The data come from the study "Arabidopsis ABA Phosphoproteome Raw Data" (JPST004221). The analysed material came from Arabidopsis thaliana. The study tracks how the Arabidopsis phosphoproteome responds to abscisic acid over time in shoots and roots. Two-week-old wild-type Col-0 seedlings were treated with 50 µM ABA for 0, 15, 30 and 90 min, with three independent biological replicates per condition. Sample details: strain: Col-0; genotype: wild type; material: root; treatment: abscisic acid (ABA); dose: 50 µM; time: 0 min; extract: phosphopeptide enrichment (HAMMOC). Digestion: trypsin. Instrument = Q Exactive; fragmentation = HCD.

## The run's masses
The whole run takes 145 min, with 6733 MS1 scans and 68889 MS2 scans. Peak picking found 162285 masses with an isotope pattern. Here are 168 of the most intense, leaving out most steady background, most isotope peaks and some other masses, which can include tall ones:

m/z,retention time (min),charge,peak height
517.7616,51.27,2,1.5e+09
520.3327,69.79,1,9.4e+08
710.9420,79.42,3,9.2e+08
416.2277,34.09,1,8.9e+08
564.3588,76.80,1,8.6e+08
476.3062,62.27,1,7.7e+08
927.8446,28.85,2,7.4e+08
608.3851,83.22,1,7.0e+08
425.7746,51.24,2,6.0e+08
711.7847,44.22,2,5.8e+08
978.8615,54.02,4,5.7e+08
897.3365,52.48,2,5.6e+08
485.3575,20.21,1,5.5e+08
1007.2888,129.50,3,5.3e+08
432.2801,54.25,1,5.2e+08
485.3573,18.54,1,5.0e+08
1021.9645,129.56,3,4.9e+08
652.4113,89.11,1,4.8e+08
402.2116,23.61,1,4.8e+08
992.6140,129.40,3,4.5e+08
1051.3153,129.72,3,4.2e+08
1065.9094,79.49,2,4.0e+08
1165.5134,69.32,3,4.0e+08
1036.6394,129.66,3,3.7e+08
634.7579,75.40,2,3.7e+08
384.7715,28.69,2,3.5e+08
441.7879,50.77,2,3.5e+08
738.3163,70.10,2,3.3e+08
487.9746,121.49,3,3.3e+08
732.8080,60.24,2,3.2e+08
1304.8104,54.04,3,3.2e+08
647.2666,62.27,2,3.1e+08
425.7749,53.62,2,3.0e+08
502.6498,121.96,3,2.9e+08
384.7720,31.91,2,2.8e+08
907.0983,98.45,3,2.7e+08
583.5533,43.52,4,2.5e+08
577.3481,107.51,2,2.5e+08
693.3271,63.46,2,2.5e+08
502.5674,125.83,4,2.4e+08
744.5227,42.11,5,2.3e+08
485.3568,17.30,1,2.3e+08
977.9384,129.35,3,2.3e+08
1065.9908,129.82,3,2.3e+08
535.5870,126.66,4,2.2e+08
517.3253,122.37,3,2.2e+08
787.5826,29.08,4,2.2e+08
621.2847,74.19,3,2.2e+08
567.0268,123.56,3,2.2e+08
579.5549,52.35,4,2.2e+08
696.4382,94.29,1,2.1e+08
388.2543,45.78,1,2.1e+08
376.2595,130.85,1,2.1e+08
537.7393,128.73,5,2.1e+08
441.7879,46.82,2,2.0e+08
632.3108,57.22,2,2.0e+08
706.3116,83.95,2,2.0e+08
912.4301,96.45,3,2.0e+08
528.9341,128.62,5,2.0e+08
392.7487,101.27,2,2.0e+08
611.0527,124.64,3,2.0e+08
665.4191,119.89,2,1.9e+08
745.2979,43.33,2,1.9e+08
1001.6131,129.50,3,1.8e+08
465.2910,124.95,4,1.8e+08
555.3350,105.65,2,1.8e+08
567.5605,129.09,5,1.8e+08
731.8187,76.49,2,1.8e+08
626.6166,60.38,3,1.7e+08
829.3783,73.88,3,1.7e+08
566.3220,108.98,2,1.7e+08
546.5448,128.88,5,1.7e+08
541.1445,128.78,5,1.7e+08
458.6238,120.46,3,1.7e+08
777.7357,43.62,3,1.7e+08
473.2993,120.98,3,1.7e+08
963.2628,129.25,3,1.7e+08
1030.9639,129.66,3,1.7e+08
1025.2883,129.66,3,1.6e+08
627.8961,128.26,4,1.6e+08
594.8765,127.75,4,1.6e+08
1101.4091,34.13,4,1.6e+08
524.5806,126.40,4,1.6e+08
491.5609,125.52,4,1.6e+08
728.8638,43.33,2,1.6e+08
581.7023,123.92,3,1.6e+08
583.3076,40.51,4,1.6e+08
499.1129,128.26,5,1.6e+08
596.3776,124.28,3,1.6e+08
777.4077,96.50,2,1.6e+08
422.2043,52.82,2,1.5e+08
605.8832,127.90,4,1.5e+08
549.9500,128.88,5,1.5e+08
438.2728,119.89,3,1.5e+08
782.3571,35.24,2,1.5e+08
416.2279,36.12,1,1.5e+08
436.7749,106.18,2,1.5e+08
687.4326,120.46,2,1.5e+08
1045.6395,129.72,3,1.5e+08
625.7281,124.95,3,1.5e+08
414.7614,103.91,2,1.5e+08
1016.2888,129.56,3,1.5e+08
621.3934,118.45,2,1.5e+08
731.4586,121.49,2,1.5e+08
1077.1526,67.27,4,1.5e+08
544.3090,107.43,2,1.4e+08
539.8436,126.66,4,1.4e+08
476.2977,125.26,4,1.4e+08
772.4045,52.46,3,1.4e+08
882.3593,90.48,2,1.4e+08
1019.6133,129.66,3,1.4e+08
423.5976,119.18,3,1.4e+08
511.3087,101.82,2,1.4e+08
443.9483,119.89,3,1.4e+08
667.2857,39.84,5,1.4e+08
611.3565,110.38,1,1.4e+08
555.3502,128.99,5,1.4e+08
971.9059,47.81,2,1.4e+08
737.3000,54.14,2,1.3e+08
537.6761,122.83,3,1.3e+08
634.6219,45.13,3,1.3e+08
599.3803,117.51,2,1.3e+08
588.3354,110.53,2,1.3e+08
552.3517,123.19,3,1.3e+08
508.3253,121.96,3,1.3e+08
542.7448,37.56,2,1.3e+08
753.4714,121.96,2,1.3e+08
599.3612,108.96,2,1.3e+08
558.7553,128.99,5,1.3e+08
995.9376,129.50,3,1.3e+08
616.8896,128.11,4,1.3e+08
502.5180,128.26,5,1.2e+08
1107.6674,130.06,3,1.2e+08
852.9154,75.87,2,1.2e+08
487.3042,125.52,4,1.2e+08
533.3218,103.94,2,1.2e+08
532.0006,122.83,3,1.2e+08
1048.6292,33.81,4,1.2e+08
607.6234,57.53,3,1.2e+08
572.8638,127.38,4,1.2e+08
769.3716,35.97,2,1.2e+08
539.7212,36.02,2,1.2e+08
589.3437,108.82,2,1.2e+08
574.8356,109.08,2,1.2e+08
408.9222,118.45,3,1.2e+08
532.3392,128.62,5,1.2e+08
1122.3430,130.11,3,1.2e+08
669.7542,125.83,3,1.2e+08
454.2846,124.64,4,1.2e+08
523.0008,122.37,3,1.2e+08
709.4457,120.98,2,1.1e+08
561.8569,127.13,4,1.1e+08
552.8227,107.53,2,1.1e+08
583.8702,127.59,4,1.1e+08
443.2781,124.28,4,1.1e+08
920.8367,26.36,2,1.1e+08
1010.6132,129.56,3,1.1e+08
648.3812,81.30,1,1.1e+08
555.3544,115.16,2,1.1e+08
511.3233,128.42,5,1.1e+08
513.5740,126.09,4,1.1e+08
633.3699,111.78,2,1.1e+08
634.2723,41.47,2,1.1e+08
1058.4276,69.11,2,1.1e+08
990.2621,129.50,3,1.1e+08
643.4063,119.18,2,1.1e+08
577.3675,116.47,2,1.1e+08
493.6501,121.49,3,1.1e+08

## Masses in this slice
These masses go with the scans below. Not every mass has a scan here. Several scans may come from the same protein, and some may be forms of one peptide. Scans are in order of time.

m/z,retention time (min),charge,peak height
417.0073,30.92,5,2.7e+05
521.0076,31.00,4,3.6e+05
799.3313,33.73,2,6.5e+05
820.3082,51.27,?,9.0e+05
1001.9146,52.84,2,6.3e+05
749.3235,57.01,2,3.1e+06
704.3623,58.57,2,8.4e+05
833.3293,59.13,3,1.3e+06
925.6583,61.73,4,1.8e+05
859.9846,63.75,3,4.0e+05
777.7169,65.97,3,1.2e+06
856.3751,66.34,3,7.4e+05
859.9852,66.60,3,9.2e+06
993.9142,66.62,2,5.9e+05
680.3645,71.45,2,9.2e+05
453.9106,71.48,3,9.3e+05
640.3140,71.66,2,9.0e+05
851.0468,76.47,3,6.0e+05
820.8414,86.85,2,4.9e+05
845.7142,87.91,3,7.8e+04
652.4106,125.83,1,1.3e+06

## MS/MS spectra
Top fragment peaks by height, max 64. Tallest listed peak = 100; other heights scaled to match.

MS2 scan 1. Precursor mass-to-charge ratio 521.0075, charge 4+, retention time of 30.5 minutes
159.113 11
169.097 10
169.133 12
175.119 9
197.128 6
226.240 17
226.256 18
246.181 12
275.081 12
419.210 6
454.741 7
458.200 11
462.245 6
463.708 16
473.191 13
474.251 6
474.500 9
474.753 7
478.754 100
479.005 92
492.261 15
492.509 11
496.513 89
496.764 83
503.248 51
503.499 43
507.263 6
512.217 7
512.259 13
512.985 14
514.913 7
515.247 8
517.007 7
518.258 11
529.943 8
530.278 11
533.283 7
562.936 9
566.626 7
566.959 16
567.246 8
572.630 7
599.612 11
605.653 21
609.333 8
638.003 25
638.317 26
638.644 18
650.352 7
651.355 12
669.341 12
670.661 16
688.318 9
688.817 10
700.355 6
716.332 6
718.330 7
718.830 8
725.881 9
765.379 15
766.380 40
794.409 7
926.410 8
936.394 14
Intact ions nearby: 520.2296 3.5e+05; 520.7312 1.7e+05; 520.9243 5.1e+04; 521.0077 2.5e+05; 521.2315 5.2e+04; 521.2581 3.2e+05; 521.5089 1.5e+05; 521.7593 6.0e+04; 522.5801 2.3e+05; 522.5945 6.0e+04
Sequences that fit:
* APVQHLSSKPTHS(ph)FTHAR - low
* APVQHLSSKPTHSFT(ph)HAR - low
Protein: non-specific serine/threonine protein kinase (C24_LOCUS1865, A0A5S9V0H0)
Ion assignments (first sequence): y1 +R 175.12, y9²⁺ 567.25, y12²⁺ +SSK 718.33, y16³⁺ 638.32, y17³⁺ +P 670.66, y17⁴⁺ 503.25, b2 +AP 169.10, b5 +VQH 533.28, y6-H3PO4 700.36, y7-H3PO4²⁺ 419.21, y9-H3PO4²⁺ 518.26, y12-H3PO4²⁺ 669.34, y13-H3PO4²⁺ 725.88, y14-H3PO4²⁺ 794.41, precursor-H3PO4⁴⁺ 496.51, int(PVQH) 462.25, precursor-H3PO4⁴⁺ 13C 496.76, y17⁴⁺ 13C 503.50, y12²⁺ 13C 718.83

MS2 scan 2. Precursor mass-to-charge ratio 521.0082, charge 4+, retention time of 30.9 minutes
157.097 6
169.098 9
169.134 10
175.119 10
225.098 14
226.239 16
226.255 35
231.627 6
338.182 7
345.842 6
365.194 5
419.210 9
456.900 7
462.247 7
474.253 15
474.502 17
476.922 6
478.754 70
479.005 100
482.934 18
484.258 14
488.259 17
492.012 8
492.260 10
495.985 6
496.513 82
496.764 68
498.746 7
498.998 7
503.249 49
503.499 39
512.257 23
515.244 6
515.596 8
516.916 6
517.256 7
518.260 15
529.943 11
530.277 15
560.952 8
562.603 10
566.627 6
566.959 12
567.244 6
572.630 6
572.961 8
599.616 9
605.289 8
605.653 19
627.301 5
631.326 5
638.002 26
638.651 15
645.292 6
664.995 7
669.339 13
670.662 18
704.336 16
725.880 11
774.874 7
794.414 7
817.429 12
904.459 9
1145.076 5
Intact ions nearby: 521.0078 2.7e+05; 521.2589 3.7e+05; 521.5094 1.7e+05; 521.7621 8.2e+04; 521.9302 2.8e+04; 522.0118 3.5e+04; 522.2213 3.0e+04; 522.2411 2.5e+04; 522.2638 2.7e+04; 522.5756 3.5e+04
Sequences that fit:
* APVQHLSSKPTHS(ph)FTHAR - fairly high
* APVQHLSSKPT(ph)HSFTHAR - very low
Protein: non-specific serine/threonine protein kinase (C24_LOCUS1865, A0A5S9V0H0)
Ion assignments (first sequence): y1 +R 175.12, y4 +THA 484.26, y5 +F 631.33, y9²⁺ 567.24, y13²⁺ 774.87, y13³⁺ 516.92, y14³⁺ +H 562.60, y15³⁺ +Q 605.29, y17³⁺ +PV 670.66, y17⁴⁺ 503.25, b2 +AP 169.10, y7-H3PO4²⁺ 419.21, y9-H3PO4²⁺ 518.26, y12-H3PO4²⁺ 669.34, y13-H3PO4²⁺ 725.88, y14-H3PO4²⁺ 794.41, precursor-H3PO4⁴⁺ 496.51, int(HLS) 338.18, int(VQH) 365.19, int(PVQH) 462.25, precursor-H3PO4⁴⁺ 13C 496.76, y17⁴⁺ 13C 503.50

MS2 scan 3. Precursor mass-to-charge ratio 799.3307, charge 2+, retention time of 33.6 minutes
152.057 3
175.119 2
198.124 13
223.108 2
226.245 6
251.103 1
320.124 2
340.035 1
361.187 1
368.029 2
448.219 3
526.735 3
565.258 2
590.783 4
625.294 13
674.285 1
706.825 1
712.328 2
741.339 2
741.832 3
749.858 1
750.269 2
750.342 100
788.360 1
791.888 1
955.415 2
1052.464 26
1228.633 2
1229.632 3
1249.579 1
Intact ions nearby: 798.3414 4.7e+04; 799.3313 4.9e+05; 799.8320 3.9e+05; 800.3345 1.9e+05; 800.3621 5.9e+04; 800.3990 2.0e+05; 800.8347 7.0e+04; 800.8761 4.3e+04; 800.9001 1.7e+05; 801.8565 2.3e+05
Sequences that fit:
* SYS(ph)KPNEFSSSER - high
Protein: Protein NSP-INTERACTING KINASE 2 (NIK2, Q8RY65)
Ion assignments: y1 +R 175.12, y5 565.26, y6 +F 712.33, y8 +NE 955.42, y9 +P 1052.46, y9²⁺ 526.74, y10²⁺ +K 590.78, y11²⁺ +S(ph) 674.29, b2 +SY 251.10, y11-H3PO4 1249.58, y11-H3PO4²⁺ 625.29, y12-H3PO4²⁺ 706.83, b3-H3PO4 320.12, b4-H3PO4 448.22, b7-H3PO4 788.36, a2 223.11, precursor-H3PO4²⁺ 750.34

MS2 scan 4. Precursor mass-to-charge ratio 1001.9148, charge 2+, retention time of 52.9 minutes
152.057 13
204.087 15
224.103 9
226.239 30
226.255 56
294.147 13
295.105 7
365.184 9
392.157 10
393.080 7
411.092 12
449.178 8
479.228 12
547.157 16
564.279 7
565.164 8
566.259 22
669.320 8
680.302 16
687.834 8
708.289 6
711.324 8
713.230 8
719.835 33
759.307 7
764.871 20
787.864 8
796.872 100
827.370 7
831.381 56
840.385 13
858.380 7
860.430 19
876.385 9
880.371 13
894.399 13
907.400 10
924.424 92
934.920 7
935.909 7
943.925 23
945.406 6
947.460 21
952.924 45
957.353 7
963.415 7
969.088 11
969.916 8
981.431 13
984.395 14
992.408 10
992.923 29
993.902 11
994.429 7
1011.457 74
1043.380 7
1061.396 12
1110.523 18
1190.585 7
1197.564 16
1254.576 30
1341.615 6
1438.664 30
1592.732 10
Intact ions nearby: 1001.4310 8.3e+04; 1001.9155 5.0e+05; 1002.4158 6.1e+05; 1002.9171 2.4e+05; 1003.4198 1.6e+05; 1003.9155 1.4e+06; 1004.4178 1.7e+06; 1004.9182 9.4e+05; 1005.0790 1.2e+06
Sequences that fit:
* ENS(ph)PGPSGSVSPFNSNAM(ox)K - high
Protein: KH domain-containing protein At3g08620 (At3g08620, Q8GYR4)
Ion assignments: y2 +M(ox)K 294.15, y3 +A 365.18, y4 +N 479.23, y5 +S 566.26, y6 +N 680.30, y7 +F 827.37, y8 +P 924.42, y9 +S 1011.46, y10 +V 1110.52, y11 +S 1197.56, y12 +G 1254.58, y13 +S 1341.62, y14 +P 1438.66, y14²⁺ 719.84, y16 +PG 1592.73, y16²⁺ 796.87, y17²⁺ +S(ph) 880.37, b3 +ENS(ph) 411.09, b5 +PG 565.16, y8-CH4SO 860.43, y8-NH3 907.40, y9-CH4SO 947.46, y9-NH3 994.43, y12-CH4SO 1190.59, y14-CH4SO²⁺ 687.83, y14-NH3²⁺ 711.32, y16-CH4SO²⁺ 764.87, y16-H2O²⁺ 787.86, y17-H3PO4²⁺ 831.38, b3-H2O 393.08, b5-H2O 547.16, b8-H3PO4 708.29, b10-H3PO4 894.40, b11-H3PO4 981.43, b11-H2O 1061.40, precursor-H3PO4²⁺ 952.92, precursor-CH4SO²⁺ 969.92

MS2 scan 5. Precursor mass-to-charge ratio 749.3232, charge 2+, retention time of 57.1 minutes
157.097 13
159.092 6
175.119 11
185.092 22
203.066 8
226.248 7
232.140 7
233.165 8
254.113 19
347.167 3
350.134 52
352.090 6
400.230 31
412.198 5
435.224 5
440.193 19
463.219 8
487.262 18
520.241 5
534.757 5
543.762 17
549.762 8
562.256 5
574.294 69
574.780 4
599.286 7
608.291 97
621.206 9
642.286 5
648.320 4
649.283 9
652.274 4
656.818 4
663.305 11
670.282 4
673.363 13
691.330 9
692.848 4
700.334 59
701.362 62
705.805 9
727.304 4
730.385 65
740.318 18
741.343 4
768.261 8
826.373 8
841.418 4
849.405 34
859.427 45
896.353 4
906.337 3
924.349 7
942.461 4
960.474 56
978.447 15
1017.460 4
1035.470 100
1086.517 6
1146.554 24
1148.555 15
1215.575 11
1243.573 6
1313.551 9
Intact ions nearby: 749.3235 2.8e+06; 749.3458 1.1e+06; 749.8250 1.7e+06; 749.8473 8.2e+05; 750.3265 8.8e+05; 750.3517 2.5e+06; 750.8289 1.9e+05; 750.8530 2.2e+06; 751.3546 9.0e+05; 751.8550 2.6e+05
Sequences that fit:
* SPS(ph)WTEGVSSPAGR - high
Protein: non-specific serine/threonine protein kinase (C24_LOCUS1865, A0A5S9V0H0)
Ion assignments: y1 +R 175.12, y2 +G 232.14, y4 +PA 400.23, y5 +S 487.26, y6 +S 574.29, y7 +V 673.36, y8 +G 730.39, y9 +E 859.43, y10 +T 960.47, y11 +W 1146.55, y12 +S(ph) 1313.55, y13²⁺ +P 705.81, b2 +SP 185.09, b3 +S(ph) 352.09, b6 +WTE 768.26, b8 +GV 924.35, y9-H2O 841.42, y10-H2O 942.46, y12-H3PO4 1215.58, y12-H3PO4²⁺ 608.29, y13-H3PO4²⁺ 656.82, b3-H3PO4 254.11, b4-H3PO4 440.19, b5-H2O 621.21, b6-H3PO4 670.28, b7-H3PO4 727.30, b8-H3PO4 826.37, b8-H2O 906.34, a2 157.10, a8 896.35, precursor-H3PO4²⁺ 700.33, precursor-H2O²⁺ 740.32, immonium W 159.09

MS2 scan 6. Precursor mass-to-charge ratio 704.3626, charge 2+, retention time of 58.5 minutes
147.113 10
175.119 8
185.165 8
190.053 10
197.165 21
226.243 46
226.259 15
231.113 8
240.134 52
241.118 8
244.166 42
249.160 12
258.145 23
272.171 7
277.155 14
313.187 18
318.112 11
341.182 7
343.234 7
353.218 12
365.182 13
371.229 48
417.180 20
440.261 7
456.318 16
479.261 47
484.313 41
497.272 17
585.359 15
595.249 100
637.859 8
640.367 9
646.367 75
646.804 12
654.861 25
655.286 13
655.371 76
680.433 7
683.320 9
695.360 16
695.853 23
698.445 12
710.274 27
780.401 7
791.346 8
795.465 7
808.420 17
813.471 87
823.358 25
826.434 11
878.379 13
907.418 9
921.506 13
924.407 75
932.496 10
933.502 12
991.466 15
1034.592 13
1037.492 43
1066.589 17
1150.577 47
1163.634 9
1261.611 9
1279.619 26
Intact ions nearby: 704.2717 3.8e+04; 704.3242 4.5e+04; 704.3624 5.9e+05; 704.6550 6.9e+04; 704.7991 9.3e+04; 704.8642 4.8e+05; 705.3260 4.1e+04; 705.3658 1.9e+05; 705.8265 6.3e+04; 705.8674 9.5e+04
Sequences that fit:
* KEIITLDPSS(ph)PK - fairly high
Protein: RRM domain-containing protein (AXX17_At1g61970, A0A178WJ97)
Ion assignments: y1 +K 147.11, y2 +P 244.17, y5 +PSS(ph) 595.25, y6 +D 710.27, y7 +L 823.36, y8 +T 924.41, y9 +I 1037.49, y10 +I 1150.58, y11 +E 1279.62, b2 +KE 258.15, b3 +I 371.23, b4 +I 484.31, b5 +T 585.36, b6 +L 698.45, b7 +D 813.47, b11 1261.61, y3-H3PO4 313.19, y5-H3PO4 497.27, y8-H3PO4 826.43, b2-H2O 240.13, b2-NH3 241.12, b3-H2O 353.22, b6-H2O 680.43, b7-H2O 795.47, b11-H3PO4 1163.63, a3 343.23, a4 456.32, precursor-H3PO4²⁺ 655.37, precursor-H2O²⁺ 695.36, precursor-NH3²⁺ 695.85

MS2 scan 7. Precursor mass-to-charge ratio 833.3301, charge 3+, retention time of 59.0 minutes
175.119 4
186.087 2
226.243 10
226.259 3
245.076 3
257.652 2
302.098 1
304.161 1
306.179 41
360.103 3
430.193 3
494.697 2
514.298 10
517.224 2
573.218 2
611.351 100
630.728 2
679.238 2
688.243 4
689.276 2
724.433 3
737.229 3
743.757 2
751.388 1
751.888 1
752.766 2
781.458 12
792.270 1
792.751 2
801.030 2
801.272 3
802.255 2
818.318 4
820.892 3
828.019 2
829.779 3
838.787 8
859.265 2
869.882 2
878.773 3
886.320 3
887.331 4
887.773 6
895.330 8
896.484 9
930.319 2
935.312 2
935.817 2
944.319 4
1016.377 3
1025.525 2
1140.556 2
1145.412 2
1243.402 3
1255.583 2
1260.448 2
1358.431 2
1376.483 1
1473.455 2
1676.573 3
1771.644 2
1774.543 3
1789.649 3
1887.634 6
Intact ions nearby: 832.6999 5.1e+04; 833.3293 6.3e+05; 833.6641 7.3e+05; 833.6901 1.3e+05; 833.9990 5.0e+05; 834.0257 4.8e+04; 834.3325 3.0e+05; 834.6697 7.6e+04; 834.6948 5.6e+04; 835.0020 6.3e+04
Sequences that fit:
* KDGESGDES(ph)EEDDEDGLPPLER - high
Protein: 18S rRNA aminocarboxypropyltransferase (At5g10070, F4KFG2)
Ion assignments: y1 +R 175.12, y2 +E 304.16, y4 +PL 514.30, y4²⁺ 257.65, y5 +P 611.35, y5²⁺ 306.18, y6 +L 724.43, y7 +G 781.46, y8 +D 896.48, y9 +E 1025.53, y10 +D 1140.56, y11 +D 1255.58, b4 430.19, b5 +S 517.22, b7 +GD 689.28, b8 +E 818.32, b11 +S(ph)EE 1243.40, b12 +D 1358.43, b13 +D 1473.46, b13²⁺ 737.23, b15²⁺ +ED 859.27, b16 +G 1774.54, b16²⁺ 887.77, b17 +L 1887.63, b17²⁺ 944.32, b9-H3PO4 887.33, b10-H3PO4 1016.38, b11-H3PO4²⁺ 573.22, b12-H3PO4 1260.45, b12-H3PO4²⁺ 630.73, b13-H3PO4²⁺ 688.24, b14-H3PO4²⁺ 752.77, b14-H2O²⁺ 792.75, b16-H3PO4 1676.57, b16-H3PO4²⁺ 838.79, b16-H2O²⁺ 878.77, b17-H3PO4 1789.65, b17-H3PO4²⁺ 895.33, b17-H2O²⁺ 935.31, int(DE) 245.08, int(DGE) 302.10, int(EDD) 360.10, b17-H2O²⁺ 13C 935.82

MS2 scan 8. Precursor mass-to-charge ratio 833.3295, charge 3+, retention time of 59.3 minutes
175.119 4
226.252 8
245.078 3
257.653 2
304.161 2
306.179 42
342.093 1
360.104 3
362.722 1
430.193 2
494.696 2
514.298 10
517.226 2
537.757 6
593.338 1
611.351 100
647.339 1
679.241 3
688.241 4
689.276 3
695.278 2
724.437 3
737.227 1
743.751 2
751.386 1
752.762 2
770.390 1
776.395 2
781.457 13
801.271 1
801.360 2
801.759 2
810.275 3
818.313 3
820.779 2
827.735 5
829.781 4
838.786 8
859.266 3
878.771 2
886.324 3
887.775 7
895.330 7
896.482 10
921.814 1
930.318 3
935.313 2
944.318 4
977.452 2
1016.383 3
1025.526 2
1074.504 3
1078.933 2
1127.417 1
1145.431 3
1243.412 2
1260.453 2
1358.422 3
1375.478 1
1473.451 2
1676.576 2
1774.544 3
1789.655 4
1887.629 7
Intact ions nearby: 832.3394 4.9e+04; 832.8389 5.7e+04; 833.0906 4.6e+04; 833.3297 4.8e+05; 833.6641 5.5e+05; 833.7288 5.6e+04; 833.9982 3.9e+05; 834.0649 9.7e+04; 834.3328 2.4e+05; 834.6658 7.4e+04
Same precursor as scan 7 and at about the same time. Shared peaks include that scan's y4, y4²⁺, y5, y5²⁺, y6, y7, y8 and y9.
Sequences that fit:
* KDGESGDES(ph)EEDDEDGLPPLER - high
Protein: 18S rRNA aminocarboxypropyltransferase (At5g10070, F4KFG2)
Ion assignments: y1 +R 175.12, y2 +E 304.16, y4 +PL 514.30, y4²⁺ 257.65, y5 +P 611.35, y5²⁺ 306.18, y6 +L 724.44, y6²⁺ 362.72, y7 +G 781.46, y8 +D 896.48, y9 +E 1025.53, b4 430.19, b5 +S 517.23, b7 +GD 689.28, b8 +E 818.31, b12 1358.42, b13 +D 1473.45, b13²⁺ 737.23, b14²⁺ +E 801.76, b15²⁺ +D 859.27, b16 +G 1774.54, b16²⁺ 887.78, b17 +L 1887.63, b17²⁺ 944.32, y5-H2O 593.34, y20-H3PO4²⁺ 1078.93, b10-H3PO4 1016.38, b11-H3PO4 1145.43, b12-H3PO4 1260.45, b13-H3PO4 1375.48, b13-H3PO4²⁺ 688.24, b14-H3PO4²⁺ 752.76, b15-H3PO4²⁺ 810.28, b16-H3PO4 1676.58, b16-H3PO4²⁺ 838.79, b16-H2O²⁺ 878.77, b17-H3PO4 1789.66, b17-H3PO4²⁺ 895.33, b17-H2O²⁺ 935.31, int(DE) 245.08, int(EDD-H2O) 342.09, int(EDD) 360.10

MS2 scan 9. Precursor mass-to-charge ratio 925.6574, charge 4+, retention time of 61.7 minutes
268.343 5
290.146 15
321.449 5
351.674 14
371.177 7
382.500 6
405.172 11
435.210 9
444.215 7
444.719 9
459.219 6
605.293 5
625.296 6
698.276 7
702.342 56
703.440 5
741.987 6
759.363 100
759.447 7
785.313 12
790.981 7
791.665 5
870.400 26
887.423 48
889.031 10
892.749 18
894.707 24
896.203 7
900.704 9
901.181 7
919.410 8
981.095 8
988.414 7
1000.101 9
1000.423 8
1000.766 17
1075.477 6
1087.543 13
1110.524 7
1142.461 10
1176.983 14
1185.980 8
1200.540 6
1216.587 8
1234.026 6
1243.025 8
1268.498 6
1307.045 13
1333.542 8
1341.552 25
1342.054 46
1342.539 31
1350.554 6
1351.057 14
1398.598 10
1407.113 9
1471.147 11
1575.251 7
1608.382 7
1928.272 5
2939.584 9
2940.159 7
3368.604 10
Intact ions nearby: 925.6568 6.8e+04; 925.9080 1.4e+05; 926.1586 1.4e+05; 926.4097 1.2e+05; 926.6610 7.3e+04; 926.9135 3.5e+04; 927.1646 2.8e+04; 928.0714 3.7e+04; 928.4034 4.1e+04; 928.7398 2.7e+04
Sequences that fit:
* SENKPS(ph)PSSASNESYTSNHAQSIESLQGPTVDDR - low
* SENKPSPSS(ph)ASNESYTSNHAQSIESLQGPTVDDR - very low
* SENKPSPS(ph)SASNESYTSNHAQSIESLQGPTVDDR - very low
* SENKPSPSSAS(ph)NESYTSNHAQSIESLQGPTVDDR - very low
Protein: Protein LNK1 (LNK1, A8MQN2)
Ion assignments (first sequence): y2 +DR 290.15, y3 +D 405.17, y5 +TV 605.29, y6 +P 702.34, y6²⁺ 351.67, y7 +G 759.36, y8 +Q 887.42, y8²⁺ 444.22, y10 +SL 1087.54, y11 +E 1216.59, b4 459.22, b13²⁺ 698.28, b21²⁺ 1142.46, b22²⁺ +S 1185.98, b22³⁺ 790.98, b24²⁺ +IE 1307.05, b25²⁺ +S 1350.55, b25³⁺ 900.70, b26²⁺ +L 1407.11, b27²⁺ +Q 1471.15, b27³⁺ 981.10, b28³⁺ +G 1000.10, y7-H2O²⁺ 371.18, y8-NH3 870.40, y8-H2O²⁺ 435.21, b6-H3PO4 625.30, b22-H2O²⁺ 1176.98, b23-NH3²⁺ 1234.03, b25-H2O²⁺ 1341.55, b25-NH3²⁺ 1342.05, b26-NH3²⁺ 1398.60, b25²⁺ 13C 1351.06

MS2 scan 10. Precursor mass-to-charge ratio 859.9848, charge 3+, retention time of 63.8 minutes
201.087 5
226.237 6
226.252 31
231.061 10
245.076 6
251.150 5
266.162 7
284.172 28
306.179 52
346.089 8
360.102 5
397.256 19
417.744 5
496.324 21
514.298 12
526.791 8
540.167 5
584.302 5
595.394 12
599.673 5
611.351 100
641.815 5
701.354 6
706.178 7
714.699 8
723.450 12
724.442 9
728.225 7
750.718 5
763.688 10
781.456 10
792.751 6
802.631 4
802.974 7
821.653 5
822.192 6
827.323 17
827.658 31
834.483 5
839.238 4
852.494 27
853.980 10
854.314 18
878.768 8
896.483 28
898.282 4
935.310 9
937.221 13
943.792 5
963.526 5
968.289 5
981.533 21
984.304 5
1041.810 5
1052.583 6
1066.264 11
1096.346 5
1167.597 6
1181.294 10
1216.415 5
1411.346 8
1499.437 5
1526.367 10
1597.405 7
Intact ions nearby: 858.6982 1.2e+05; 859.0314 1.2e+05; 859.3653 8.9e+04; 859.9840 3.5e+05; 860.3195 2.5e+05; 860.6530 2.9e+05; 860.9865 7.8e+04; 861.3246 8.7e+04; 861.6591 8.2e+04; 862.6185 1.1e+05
Compared with scan 7, this peptide measures about 79.96 Da heavier. Shared peaks include that scan's y4, y5, y5²⁺, y7 and y8. Moved by the same mass, divided by the ion's charge: scan 7's b8 to 898.28, b17²⁺ to 984.30.
Sequences that fit:
* KDGES(ph)GDES(ph)EEDDEDGLPPLER - fairly high
Protein: 18S rRNA aminocarboxypropyltransferase (At5g10070, F4KFG2)
Ion assignments: y4 514.30, y5 +P 611.35, y5²⁺ 306.18, y7 +GL 781.46, y8 +D 896.48, b8 898.28, b17²⁺ 984.30, y21-H2O²⁺ 1216.42, b10-H3PO4 1096.35, b13-H3PO4²⁺ 728.23, b14-H3PO4²⁺ 792.75, b16-H3PO4²⁺ 878.77, b17-H3PO4²⁺ 935.31, precursor-H3PO4³⁺ 827.32, precursor-H2O³⁺ 853.98, precursor-NH3³⁺ 854.31, int(DD) 231.06, int(DE) 245.08, int(EDD) 360.10, precursor-H3PO4³⁺ 13C 827.66

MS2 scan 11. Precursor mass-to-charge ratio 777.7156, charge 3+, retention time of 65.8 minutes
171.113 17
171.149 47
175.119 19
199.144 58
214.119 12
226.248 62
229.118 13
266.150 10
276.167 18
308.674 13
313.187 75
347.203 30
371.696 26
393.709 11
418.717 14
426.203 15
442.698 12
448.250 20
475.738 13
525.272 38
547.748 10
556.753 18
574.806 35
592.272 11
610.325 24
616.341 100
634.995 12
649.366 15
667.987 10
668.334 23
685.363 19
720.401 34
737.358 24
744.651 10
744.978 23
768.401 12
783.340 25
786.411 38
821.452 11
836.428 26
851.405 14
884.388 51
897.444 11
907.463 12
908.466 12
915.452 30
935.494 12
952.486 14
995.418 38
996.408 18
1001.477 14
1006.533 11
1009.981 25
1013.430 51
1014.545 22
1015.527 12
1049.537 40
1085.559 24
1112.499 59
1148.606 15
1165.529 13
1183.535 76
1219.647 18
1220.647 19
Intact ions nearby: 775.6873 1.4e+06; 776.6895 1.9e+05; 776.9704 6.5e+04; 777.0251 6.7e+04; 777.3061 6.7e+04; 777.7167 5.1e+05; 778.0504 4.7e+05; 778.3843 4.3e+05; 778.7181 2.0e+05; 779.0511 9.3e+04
Sequences that fit:
* VVNPPAAATNNVAVETS(ph)PATATR - high
Protein: RHOMBOID-like protein 1 (RBL1, Q0WQX7)
Ion assignments: y1 +R 175.12, y2 +T 276.17, y3 +A 347.20, y4 +T 448.25, y6 +PA 616.34, y6²⁺ 308.67, y7 +S(ph) 783.34, y8 +T 884.39, y8²⁺ 442.70, y9 +E 1013.43, y10 +V 1112.50, y10²⁺ 556.75, y11 +A 1183.54, y11²⁺ 592.27, y20²⁺ 1009.98, b2 +VV 199.14, b3 +N 313.19, b7 649.37, b8 +A 720.40, b9 +T 821.45, b10 +N 935.49, b11 +N 1049.54, b12 +V 1148.61, b13 +A 1219.65, y7-H3PO4 685.36, y8-H3PO4 786.41, y8-H3PO4²⁺ 393.71, y9-H3PO4 915.45, y9-H2O 995.42, y9-NH3 996.41, y10-H2O²⁺ 547.75, y11-H3PO4 1085.56, y11-H2O 1165.53, y20-NH3²⁺ 1001.48, a2 171.15, int(VA) 171.11, int(VN) 214.12, int(VE) 229.12, int(PPA) 266.15, b13 13C 1220.65

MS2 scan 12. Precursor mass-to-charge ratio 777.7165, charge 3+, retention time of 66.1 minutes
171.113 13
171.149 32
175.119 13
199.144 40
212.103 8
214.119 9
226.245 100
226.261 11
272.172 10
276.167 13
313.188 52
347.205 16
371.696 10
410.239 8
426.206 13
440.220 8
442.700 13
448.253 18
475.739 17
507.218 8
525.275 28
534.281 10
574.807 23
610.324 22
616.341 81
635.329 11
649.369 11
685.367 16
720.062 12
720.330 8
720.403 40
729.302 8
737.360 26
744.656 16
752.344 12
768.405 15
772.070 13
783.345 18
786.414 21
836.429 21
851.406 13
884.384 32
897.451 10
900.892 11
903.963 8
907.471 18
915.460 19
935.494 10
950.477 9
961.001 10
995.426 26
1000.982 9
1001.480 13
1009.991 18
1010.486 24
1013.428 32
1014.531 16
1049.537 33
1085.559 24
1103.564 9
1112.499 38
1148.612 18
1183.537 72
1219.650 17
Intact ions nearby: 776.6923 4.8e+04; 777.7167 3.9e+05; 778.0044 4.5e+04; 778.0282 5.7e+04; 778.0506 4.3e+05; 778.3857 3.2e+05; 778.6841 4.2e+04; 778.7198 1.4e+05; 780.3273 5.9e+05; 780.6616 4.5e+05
Same precursor as scan 11 and at about the same time. Recurring here: scan 11's y6, y7, y8, y8²⁺, y9, y10, y11 and y20²⁺.
Sequences that fit:
* VVNPPAAATNNVAVETS(ph)PATATR - high
Protein: RHOMBOID-like protein 1 (RBL1, Q0WQX7)
Ion assignments: y1 +R 175.12, y2 +T 276.17, y3 +A 347.21, y4 +T 448.25, y6 +PA 616.34, y7 +S(ph) 783.35, y8 +T 884.38, y8²⁺ 442.70, y9 +E 1013.43, y9²⁺ 507.22, y10 +V 1112.50, y11 +A 1183.54, y20²⁺ 1009.99, b2 +VV 199.14, b3 +N 313.19, b4 +P 410.24, b7 +PAA 649.37, b8 +A 720.40, b10 +TN 935.49, b11 +N 1049.54, b12 +V 1148.61, b13 +A 1219.65, y7-H3PO4 685.37, y8-H3PO4 786.41, y9-H3PO4 915.46, y9-H2O 995.43, y10-H3PO4 1014.53, y11-H3PO4 1085.56, y20-H3PO4²⁺ 961.00, y20-H2O²⁺ 1000.98, y20-NH3²⁺ 1001.48, a2 171.15, int(VA) 171.11, int(NP) 212.10, int(VN) 214.12, y20²⁺ 13C 1010.49

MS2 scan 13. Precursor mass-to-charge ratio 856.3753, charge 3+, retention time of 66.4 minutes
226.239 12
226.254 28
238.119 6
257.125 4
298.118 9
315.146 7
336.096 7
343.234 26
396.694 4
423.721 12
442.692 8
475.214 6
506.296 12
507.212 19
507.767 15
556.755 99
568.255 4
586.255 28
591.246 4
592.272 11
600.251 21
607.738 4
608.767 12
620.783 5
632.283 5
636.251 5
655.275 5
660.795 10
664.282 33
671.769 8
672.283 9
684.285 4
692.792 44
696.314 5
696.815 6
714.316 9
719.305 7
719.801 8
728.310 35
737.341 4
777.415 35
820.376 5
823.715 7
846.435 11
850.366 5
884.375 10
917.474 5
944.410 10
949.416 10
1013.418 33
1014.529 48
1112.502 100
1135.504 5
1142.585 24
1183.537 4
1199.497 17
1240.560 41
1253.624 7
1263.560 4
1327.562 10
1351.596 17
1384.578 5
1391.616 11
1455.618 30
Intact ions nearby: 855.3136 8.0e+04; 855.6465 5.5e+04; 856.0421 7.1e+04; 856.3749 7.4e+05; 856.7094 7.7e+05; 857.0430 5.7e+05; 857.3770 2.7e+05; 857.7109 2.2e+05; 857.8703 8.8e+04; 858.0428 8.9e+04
Sequences that fit:
* IGGPHGM(ox)AM(ox)EWQGAPAS(ph)PSSYPVK - high
Protein: KH domain-containing protein At3g08620 (At3g08620, Q8GYR4)
Ion assignments: y3 +PVK 343.23, y4 +Y 506.30, y7 +PSS 777.42, y8 +S(ph) 944.41, y10 +PA 1112.50, y10²⁺ 556.76, y11 +A 1183.54, y11²⁺ 592.27, y12 +G 1240.56, y12²⁺ 620.78, b8 737.34, b9 +M(ox) 884.38, b9²⁺ 442.69, b10 +E 1013.42, b10²⁺ 507.21, b11 +W 1199.50, b11²⁺ 600.25, b12 +Q 1327.56, b12²⁺ 664.28, b13 +G 1384.58, b13²⁺ 692.79, b14 +A 1455.62, b14²⁺ 728.31, y8-H3PO4 846.44, y8-H3PO4²⁺ 423.72, y9-H3PO4 917.47, y10-H3PO4 1014.53, y10-H3PO4²⁺ 507.77, y12-H3PO4 1142.59, y13-NH3 1351.60, b9-CH4SO 820.38, b10-CH4SO 949.42, b11-CH4SO 1135.50, b11-H2O²⁺ 591.25, b12-CH4SO 1263.56, b12-H2O²⁺ 655.28, b13-NH3²⁺ 684.29, b14-CH4SO 1391.62, b14-H2O²⁺ 719.31, b14-NH3²⁺ 719.80, precursor-H3PO4³⁺ 823.72, precursor-H2O³⁺ 850.37, int(QGA) 257.13, int(WQ) 315.15, int(PAS(ph)) 336.10

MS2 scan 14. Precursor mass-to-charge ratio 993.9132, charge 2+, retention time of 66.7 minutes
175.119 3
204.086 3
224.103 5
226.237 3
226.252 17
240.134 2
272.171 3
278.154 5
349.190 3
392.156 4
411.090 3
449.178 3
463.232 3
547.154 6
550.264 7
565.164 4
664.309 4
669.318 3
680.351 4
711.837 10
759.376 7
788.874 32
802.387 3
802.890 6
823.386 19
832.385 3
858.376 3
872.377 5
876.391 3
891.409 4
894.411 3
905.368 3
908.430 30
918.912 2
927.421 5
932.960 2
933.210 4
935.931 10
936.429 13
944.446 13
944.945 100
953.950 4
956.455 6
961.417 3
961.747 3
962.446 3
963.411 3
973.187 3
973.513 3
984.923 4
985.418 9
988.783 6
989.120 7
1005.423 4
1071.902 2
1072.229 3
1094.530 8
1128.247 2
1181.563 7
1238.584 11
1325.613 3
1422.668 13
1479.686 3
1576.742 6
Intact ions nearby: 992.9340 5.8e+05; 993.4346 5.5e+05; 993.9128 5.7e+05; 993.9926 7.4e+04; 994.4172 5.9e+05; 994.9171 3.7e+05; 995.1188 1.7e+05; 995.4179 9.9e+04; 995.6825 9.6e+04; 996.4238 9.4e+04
Against scan 4, the neutral mass is about 16.00 Da lighter. Recurring here: scan 4's b3 and b5. Shifted by that mass: scan 4's y3 to 349.19, y4 to 463.23, y5 to 550.26, y6 to 664.31, y8 to 908.43.
Sequences that fit:
* ENS(ph)PGPSGSVSPFNSNAMK - high
Protein: KH domain-containing protein At3g08620 (At3g08620, Q8GYR4)
Ion assignments: y2 +MK 278.15, y3 +A 349.19, y4 +N 463.23, y5 +S 550.26, y6 +N 664.31, y8 +PF 908.43, y10 +VS 1094.53, y11 +S 1181.56, y12 +G 1238.58, y13 +S 1325.61, y14 +P 1422.67, y14²⁺ 711.84, y15 +G 1479.69, y16 +P 1576.74, y16²⁺ 788.87, y17²⁺ +S(ph) 872.38, b3 +ENS(ph) 411.09, b5 +PG 565.16, y8-NH3 891.41, y17-H3PO4²⁺ 823.39, b5-H2O 547.15

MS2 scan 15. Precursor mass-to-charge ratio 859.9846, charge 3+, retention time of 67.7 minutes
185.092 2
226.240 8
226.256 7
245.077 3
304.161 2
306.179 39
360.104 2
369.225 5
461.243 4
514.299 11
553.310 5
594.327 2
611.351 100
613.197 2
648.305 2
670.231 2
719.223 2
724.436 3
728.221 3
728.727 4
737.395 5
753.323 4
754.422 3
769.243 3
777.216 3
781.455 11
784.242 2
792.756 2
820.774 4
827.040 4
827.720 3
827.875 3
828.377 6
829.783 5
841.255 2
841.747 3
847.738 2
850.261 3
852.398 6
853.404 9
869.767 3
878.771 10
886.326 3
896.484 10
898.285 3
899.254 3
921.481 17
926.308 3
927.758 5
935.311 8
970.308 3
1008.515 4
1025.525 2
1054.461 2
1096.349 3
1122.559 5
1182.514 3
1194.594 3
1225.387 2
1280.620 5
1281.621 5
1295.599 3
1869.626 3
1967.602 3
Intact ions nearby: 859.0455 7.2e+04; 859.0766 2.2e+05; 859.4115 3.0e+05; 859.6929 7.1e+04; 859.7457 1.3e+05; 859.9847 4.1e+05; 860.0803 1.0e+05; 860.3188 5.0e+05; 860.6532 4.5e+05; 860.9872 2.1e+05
The same precursor as scan 10, but 4 min later. The peaks in common include that scan's b8, y4, y5, y5²⁺, y7 and y8.
Sequences that fit:
* KDGES(ph)GDES(ph)EEDDEDGLPPLER - high
Protein: 18S rRNA aminocarboxypropyltransferase (At5g10070, F4KFG2)
Ion assignments: y2 +ER 304.16, y4 +PL 514.30, y5 +P 611.35, y5²⁺ 306.18, y6 +L 724.44, y7 +G 781.46, y8 +D 896.48, y9 +E 1025.53, b7 769.24, b8 +E 898.29, b13²⁺ 777.22, b15²⁺ +ED 899.25, b16²⁺ +G 927.76, b17 +L 1967.60, y5-NH3 594.33, b10-H3PO4 1096.35, b11-H3PO4 1225.39, b11-H3PO4²⁺ 613.20, b13-H3PO4²⁺ 728.22, b14-H3PO4²⁺ 792.76, b15-H3PO4²⁺ 850.26, b16-H3PO4²⁺ 878.77, b17-H3PO4 1869.63, b17-H3PO4²⁺ 935.31, int(DE) 245.08, int(EDD) 360.10, b13-H3PO4²⁺ 13C 728.73

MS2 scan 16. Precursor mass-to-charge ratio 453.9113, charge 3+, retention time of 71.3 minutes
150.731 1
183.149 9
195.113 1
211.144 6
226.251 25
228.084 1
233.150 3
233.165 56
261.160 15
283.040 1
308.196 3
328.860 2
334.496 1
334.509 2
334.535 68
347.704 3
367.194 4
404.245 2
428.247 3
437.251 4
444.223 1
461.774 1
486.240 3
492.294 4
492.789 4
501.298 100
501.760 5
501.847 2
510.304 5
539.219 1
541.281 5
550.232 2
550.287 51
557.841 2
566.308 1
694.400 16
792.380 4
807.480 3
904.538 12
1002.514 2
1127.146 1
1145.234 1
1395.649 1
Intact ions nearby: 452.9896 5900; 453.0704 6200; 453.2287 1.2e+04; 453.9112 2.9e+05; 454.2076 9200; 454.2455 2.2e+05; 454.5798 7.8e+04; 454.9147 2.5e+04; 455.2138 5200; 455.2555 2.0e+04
Sequences that fit:
* FLPPLPRPQS(ph)K - high
Protein: non-specific serine/threonine protein kinase (C24_LOCUS1865, A0A5S9V0H0)
Ion assignments: y4 539.22, y6 +PR 792.38, y8 +PL 1002.51, y8²⁺ 501.76, y9²⁺ +P 550.29, y9³⁺ 367.19, b2 +FL 261.16, y6-H3PO4 694.40, y6-H3PO4²⁺ 347.70, y7-H3PO4 807.48, y7-H3PO4²⁺ 404.25, y8-H3PO4 904.54, y9-H3PO4²⁺ 501.30, y9-H2O²⁺ 541.28, y10-H3PO4²⁺ 557.84, b4-H2O 437.25, a2 233.17, int(LP-CO) 183.15, int(PP) 195.11, int(LP) 211.14, int(LPP) 308.20

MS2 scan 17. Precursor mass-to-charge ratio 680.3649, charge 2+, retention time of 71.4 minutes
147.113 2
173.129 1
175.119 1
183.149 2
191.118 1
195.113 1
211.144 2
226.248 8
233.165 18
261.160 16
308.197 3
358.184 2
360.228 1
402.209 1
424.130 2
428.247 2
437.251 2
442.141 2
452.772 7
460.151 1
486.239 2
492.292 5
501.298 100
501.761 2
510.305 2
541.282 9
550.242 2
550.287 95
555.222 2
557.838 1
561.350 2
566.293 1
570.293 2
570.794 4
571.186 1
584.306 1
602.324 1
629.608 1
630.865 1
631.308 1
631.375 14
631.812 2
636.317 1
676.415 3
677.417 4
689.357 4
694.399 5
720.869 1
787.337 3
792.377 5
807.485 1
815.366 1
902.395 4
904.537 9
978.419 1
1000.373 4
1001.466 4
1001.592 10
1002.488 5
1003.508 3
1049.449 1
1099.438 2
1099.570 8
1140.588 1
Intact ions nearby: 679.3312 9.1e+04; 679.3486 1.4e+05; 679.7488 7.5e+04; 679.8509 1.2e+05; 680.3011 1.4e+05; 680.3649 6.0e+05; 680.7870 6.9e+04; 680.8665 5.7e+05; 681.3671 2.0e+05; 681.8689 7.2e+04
Same neutral mass as scan 16, in a different charge state and at about the same time. The peaks in common include scan 16's b2, y6, y8²⁺ and y9²⁺.
Sequences that fit:
* FLPPLPRPQS(ph)K - high
Protein: non-specific serine/threonine protein kinase (C24_LOCUS1865, A0A5S9V0H0)
Ion assignments: y1 +K 147.11, y6 792.38, y8²⁺ +PL 501.76, y9 +P 1099.57, y9²⁺ 550.29, b2 +FL 261.16, y6-H3PO4 694.40, y7-H3PO4 807.49, y8-H3PO4 904.54, y8-H3PO4²⁺ 452.77, y9-H3PO4 1001.59, y9-H3PO4²⁺ 501.30, y9-H2O²⁺ 541.28, y10-H3PO4²⁺ 557.84, b4-H2O 437.25, a2 233.17, precursor-H3PO4²⁺ 631.38, int(LP-CO) 183.15, int(PP) 195.11, int(LP) 211.14, int(LPP) 308.20, int(PPLPR) 561.35

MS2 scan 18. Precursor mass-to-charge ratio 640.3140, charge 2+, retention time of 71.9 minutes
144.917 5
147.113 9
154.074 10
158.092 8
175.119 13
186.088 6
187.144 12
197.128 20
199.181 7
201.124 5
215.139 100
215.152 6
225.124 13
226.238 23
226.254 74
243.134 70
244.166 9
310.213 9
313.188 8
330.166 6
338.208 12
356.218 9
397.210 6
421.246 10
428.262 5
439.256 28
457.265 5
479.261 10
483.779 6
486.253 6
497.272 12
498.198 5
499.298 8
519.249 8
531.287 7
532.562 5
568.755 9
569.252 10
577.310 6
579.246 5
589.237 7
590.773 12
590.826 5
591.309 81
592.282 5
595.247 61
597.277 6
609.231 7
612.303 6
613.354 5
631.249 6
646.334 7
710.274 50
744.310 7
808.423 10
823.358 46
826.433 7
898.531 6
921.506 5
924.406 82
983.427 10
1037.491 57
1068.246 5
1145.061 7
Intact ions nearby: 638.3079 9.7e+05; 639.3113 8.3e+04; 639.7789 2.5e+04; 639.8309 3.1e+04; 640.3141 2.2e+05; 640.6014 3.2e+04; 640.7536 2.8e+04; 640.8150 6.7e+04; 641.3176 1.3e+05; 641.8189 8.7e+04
Compared with scan 6, this peptide measures about 128.10 Da lighter. Shared peaks include that scan's y1, y2, y5, y6, y7, y8 and y9. Moved by the same mass: that scan's b3 to 243.13 (b2 here), b4 to 356.22 (b3 here), b5 to 457.27 (b4 here).
Sequences that fit:
* EIITLDPSS(ph)PK - fairly high
* EIITLDPS(ph)SPK - very low
Protein: RRM domain-containing protein (AXX17_At1g61970, A0A178WJ97)
Ion assignments (first sequence): y1 +K 147.11, y2 +P 244.17, y4 +SS(ph) 498.20, y5 +P 595.25, y6 +D 710.27, y7 +L 823.36, y8 +T 924.41, y9 +I 1037.49, y9²⁺ 519.25, b2 +EI 243.13, b3 +I 356.22, b4 +T 457.27, y3-H3PO4 313.19, y5-H3PO4 497.27, y6-H3PO4 612.30, y8-H3PO4 826.43, b2-H2O 225.12, b3-H2O 338.21, b4-H2O 439.26, a2 215.14, int(TLD) 330.17

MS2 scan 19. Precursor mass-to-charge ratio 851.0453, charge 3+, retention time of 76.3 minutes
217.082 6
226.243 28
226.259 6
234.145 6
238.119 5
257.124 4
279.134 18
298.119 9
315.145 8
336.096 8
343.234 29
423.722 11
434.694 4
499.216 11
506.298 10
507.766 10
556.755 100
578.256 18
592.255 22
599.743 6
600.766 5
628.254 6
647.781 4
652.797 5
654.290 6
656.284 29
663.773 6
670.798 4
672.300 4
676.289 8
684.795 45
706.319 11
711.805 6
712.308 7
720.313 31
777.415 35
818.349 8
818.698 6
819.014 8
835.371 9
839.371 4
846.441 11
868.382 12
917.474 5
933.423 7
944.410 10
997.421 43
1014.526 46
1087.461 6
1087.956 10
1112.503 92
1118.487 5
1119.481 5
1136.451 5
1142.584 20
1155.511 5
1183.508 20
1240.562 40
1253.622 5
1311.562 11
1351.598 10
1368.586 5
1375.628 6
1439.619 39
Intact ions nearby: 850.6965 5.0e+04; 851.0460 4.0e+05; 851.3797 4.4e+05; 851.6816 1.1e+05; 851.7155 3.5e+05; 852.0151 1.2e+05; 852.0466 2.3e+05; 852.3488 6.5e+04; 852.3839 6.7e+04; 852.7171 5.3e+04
Compared with scan 13, this peptide measures about 15.99 Da lighter. The peaks in common include scan 13's y3, y4, y7, y8, y10, y10²⁺ and y12. Shifted by that mass, divided by the ion's charge: scan 13's b9 to 868.38, b9²⁺ to 434.69, b10 to 997.42, b10²⁺ to 499.22, b11 to 1183.51.
Sequences that fit:
* IGGPHGM(ox)AMEWQGAPAS(ph)PSSYPVK - low
* IGGPHGMAM(ox)EWQGAPAS(ph)PSSYPVK - very low
Protein: KH domain-containing protein At3g08620 (At3g08620, Q8GYR4)
Ion assignments (first sequence): y3 +PVK 343.23, y4 +Y 506.30, y7 +PSS 777.42, y8 +S(ph) 944.41, y10 +PA 1112.50, y10²⁺ 556.76, y12 +GA 1240.56, b9 868.38, b9²⁺ 434.69, b10 +E 997.42, b10²⁺ 499.22, b11 +W 1183.51, b11²⁺ 592.26, b12 +Q 1311.56, b12²⁺ 656.28, b13 +G 1368.59, b13²⁺ 684.80, b14 +A 1439.62, b14²⁺ 720.31, y8-H3PO4 846.44, y8-H3PO4²⁺ 423.72, y9-H3PO4 917.47, y10-H3PO4 1014.53, y10-H3PO4²⁺ 507.77, y12-H3PO4 1142.58, y13-NH3 1351.60, b10-CH4SO 933.42, b13-NH3²⁺ 676.29, b14-CH4SO 1375.63, b14-NH3²⁺ 711.81, a11 1155.51, int(QGA) 257.12, int(WQ) 315.15, int(PAS(ph)) 336.10, b14-NH3²⁺ 13C 712.31

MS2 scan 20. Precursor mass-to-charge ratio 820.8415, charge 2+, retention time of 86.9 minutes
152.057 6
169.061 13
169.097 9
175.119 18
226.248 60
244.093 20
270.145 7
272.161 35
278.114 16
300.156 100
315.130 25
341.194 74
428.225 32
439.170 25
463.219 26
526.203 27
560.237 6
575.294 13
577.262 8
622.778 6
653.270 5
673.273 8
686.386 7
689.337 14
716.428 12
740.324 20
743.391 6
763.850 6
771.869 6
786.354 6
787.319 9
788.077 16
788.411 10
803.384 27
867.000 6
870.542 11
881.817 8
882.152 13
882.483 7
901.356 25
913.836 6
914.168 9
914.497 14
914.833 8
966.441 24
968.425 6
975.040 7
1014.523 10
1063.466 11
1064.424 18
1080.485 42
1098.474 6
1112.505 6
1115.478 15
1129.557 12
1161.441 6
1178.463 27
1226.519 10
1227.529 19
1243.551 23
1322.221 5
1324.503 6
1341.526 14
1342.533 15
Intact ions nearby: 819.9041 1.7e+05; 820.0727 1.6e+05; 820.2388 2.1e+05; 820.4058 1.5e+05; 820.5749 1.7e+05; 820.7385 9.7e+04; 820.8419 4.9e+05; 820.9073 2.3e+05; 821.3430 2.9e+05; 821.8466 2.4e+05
Sequences that fit:
* (ac)-SGLYNYNNFSPS(ph)R - high
Protein: KH domain-containing protein At3g08620 (At3g08620, Q8GYR4)
Ion assignments: y1 +R 175.12, y3 +PS(ph) 439.17, y4 +S 526.20, y5 +F 673.27, y6 +N 787.32, y7 +N 901.36, y8 +Y 1064.42, y9 +N 1178.46, y10 +Y 1341.53, b3 +(ac)-SGL 300.16, b4 +Y 463.22, b5 +N 577.26, b6 +Y 740.32, b9 +NNF 1115.48, y3-H3PO4 341.19, y4-H3PO4 428.23, y5-H3PO4 575.29, y6-H3PO4 689.34, y7-H3PO4 803.38, y8-H3PO4 966.44, y9-H3PO4 1080.49, y9-NH3 1161.44, y10-H3PO4 1243.55, y10-NH3 1324.50, b2-H2O 169.06, b5-NH3 560.24, a3 272.16, int(YN) 278.11, y10 13C 1342.53

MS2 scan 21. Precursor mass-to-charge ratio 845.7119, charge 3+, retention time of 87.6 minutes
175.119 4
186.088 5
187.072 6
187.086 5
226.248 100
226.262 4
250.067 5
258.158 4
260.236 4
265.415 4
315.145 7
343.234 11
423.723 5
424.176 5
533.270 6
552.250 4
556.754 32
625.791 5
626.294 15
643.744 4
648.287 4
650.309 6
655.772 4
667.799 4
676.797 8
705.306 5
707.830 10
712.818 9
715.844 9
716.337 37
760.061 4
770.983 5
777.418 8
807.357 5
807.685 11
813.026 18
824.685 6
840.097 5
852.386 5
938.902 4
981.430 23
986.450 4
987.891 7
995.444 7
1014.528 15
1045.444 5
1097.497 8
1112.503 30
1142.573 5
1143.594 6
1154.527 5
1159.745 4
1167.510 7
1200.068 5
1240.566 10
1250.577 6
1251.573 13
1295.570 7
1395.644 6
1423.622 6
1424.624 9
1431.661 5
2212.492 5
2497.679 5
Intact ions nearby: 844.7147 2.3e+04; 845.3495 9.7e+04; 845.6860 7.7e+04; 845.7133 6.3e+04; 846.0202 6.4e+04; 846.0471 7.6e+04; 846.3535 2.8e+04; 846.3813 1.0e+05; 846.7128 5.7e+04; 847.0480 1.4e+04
Compared with scan 13, this peptide measures about 31.99 Da lighter. Recurring here: scan 13's y3, y7, y10, y10²⁺ and y12. Shifted by that mass, divided by the ion's charge: scan 13's b9 to 852.39, b10 to 981.43, b11 to 1167.51, b12 to 1295.57, b12²⁺ to 648.29.
Sequences that fit:
* IGGPHGMAMEWQGAPAS(ph)PSSYPVK - fairly high
Protein: KH domain-containing protein At3g08620 (At3g08620, Q8GYR4)
Ion assignments: y3 +PVK 343.23, y7 777.42, y10 +PAS(ph) 1112.50, y10²⁺ 556.75, y12 +GA 1240.57, b7 650.31, b9 +AM 852.39, b10 +E 981.43, b11 +W 1167.51, b12 +Q 1295.57, b12²⁺ 648.29, b13²⁺ +G 676.80, b14 +A 1423.62, y8-H3PO4²⁺ 423.72, y10-H3PO4 1014.53, b13-H2O²⁺ 667.80, b14 13C 1424.62

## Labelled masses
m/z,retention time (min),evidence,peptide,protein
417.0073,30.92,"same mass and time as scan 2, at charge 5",APVQHLSSKPTHS(ph)FTHAR (site uncertain),non-specific serine/threonine protein kinase (A0A5S9V0H0)
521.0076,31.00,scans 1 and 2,APVQHLSSKPTHS(ph)FTHAR (site uncertain),non-specific serine/threonine protein kinase (A0A5S9V0H0)
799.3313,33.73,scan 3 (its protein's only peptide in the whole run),SYS(ph)KPNEFSSSER,NIK2 (rests on one peptide)
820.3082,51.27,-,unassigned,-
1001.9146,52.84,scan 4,ENS(ph)PGPSGSVSPFNSNAM(ox)K,At3g08620
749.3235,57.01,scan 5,SPS(ph)WTEGVSSPAGR,non-specific serine/threonine protein kinase (A0A5S9V0H0)
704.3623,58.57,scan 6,KEIITLDPSS(ph)PK,RRM domain-containing protein (A0A178WJ97)
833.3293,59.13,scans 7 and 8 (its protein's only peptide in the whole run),KDGESGDES(ph)EEDDEDGLPPLER,18S rRNA aminocarboxypropyltransferase (F4KFG2) (rests on one peptide)
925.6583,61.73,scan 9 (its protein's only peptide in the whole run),SENKPS(ph)PSSASNESYTSNHAQSIESLQGPTVDDR (site uncertain),LNK1 (rests on one peptide)
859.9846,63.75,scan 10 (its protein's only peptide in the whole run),KDGES(ph)GDES(ph)EEDDEDGLPPLER,18S rRNA aminocarboxypropyltransferase (F4KFG2) (rests on one peptide)
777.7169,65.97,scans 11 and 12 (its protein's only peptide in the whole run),VVNPPAAATNNVAVETS(ph)PATATR,RBL1 (rests on one peptide)
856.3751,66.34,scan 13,IGGPHGM(ox)AM(ox)EWQGAPAS(ph)PSSYPVK,At3g08620
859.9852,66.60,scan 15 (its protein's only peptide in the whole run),KDGES(ph)GDES(ph)EEDDEDGLPPLER,18S rRNA aminocarboxypropyltransferase (F4KFG2) (rests on one peptide)
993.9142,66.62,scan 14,ENS(ph)PGPSGSVSPFNSNAMK,At3g08620
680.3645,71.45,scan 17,FLPPLPRPQS(ph)K,non-specific serine/threonine protein kinase (A0A5S9V0H0)
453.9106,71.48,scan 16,FLPPLPRPQS(ph)K,non-specific serine/threonine protein kinase (A0A5S9V0H0)
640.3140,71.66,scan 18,EIITLDPSS(ph)PK (site uncertain),RRM domain-containing protein (A0A178WJ97)
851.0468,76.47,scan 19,IGGPHGM(ox)AMEWQGAPAS(ph)PSSYPVK (site uncertain),At3g08620
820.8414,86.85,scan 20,(ac)-SGLYNYNNFSPS(ph)R,At3g08620
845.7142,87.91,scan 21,IGGPHGMAMEWQGAPAS(ph)PSSYPVK,At3g08620
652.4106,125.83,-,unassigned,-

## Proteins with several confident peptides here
- Scans 1, 2, 5, 16 and 17: 3 peptides of non-specific serine/threonine protein kinase (C24_LOCUS1865, A0A5S9V0H0). These scans cover residues 442-473 and 559-569 of its 993 residues.
- Scans 4, 13, 14, 19, 20 and 21: 3 peptides of KH domain-containing protein At3g08620 (At3g08620, Q8GYR4). These scans cover residues 2-14, 111-134 and 259-277 of its 283 residues.
- Scans 6 and 18: 2 peptides of RRM domain-containing protein (AXX17_At1g61970, A0A178WJ97). These scans cover residues 259-270 of its 280 residues.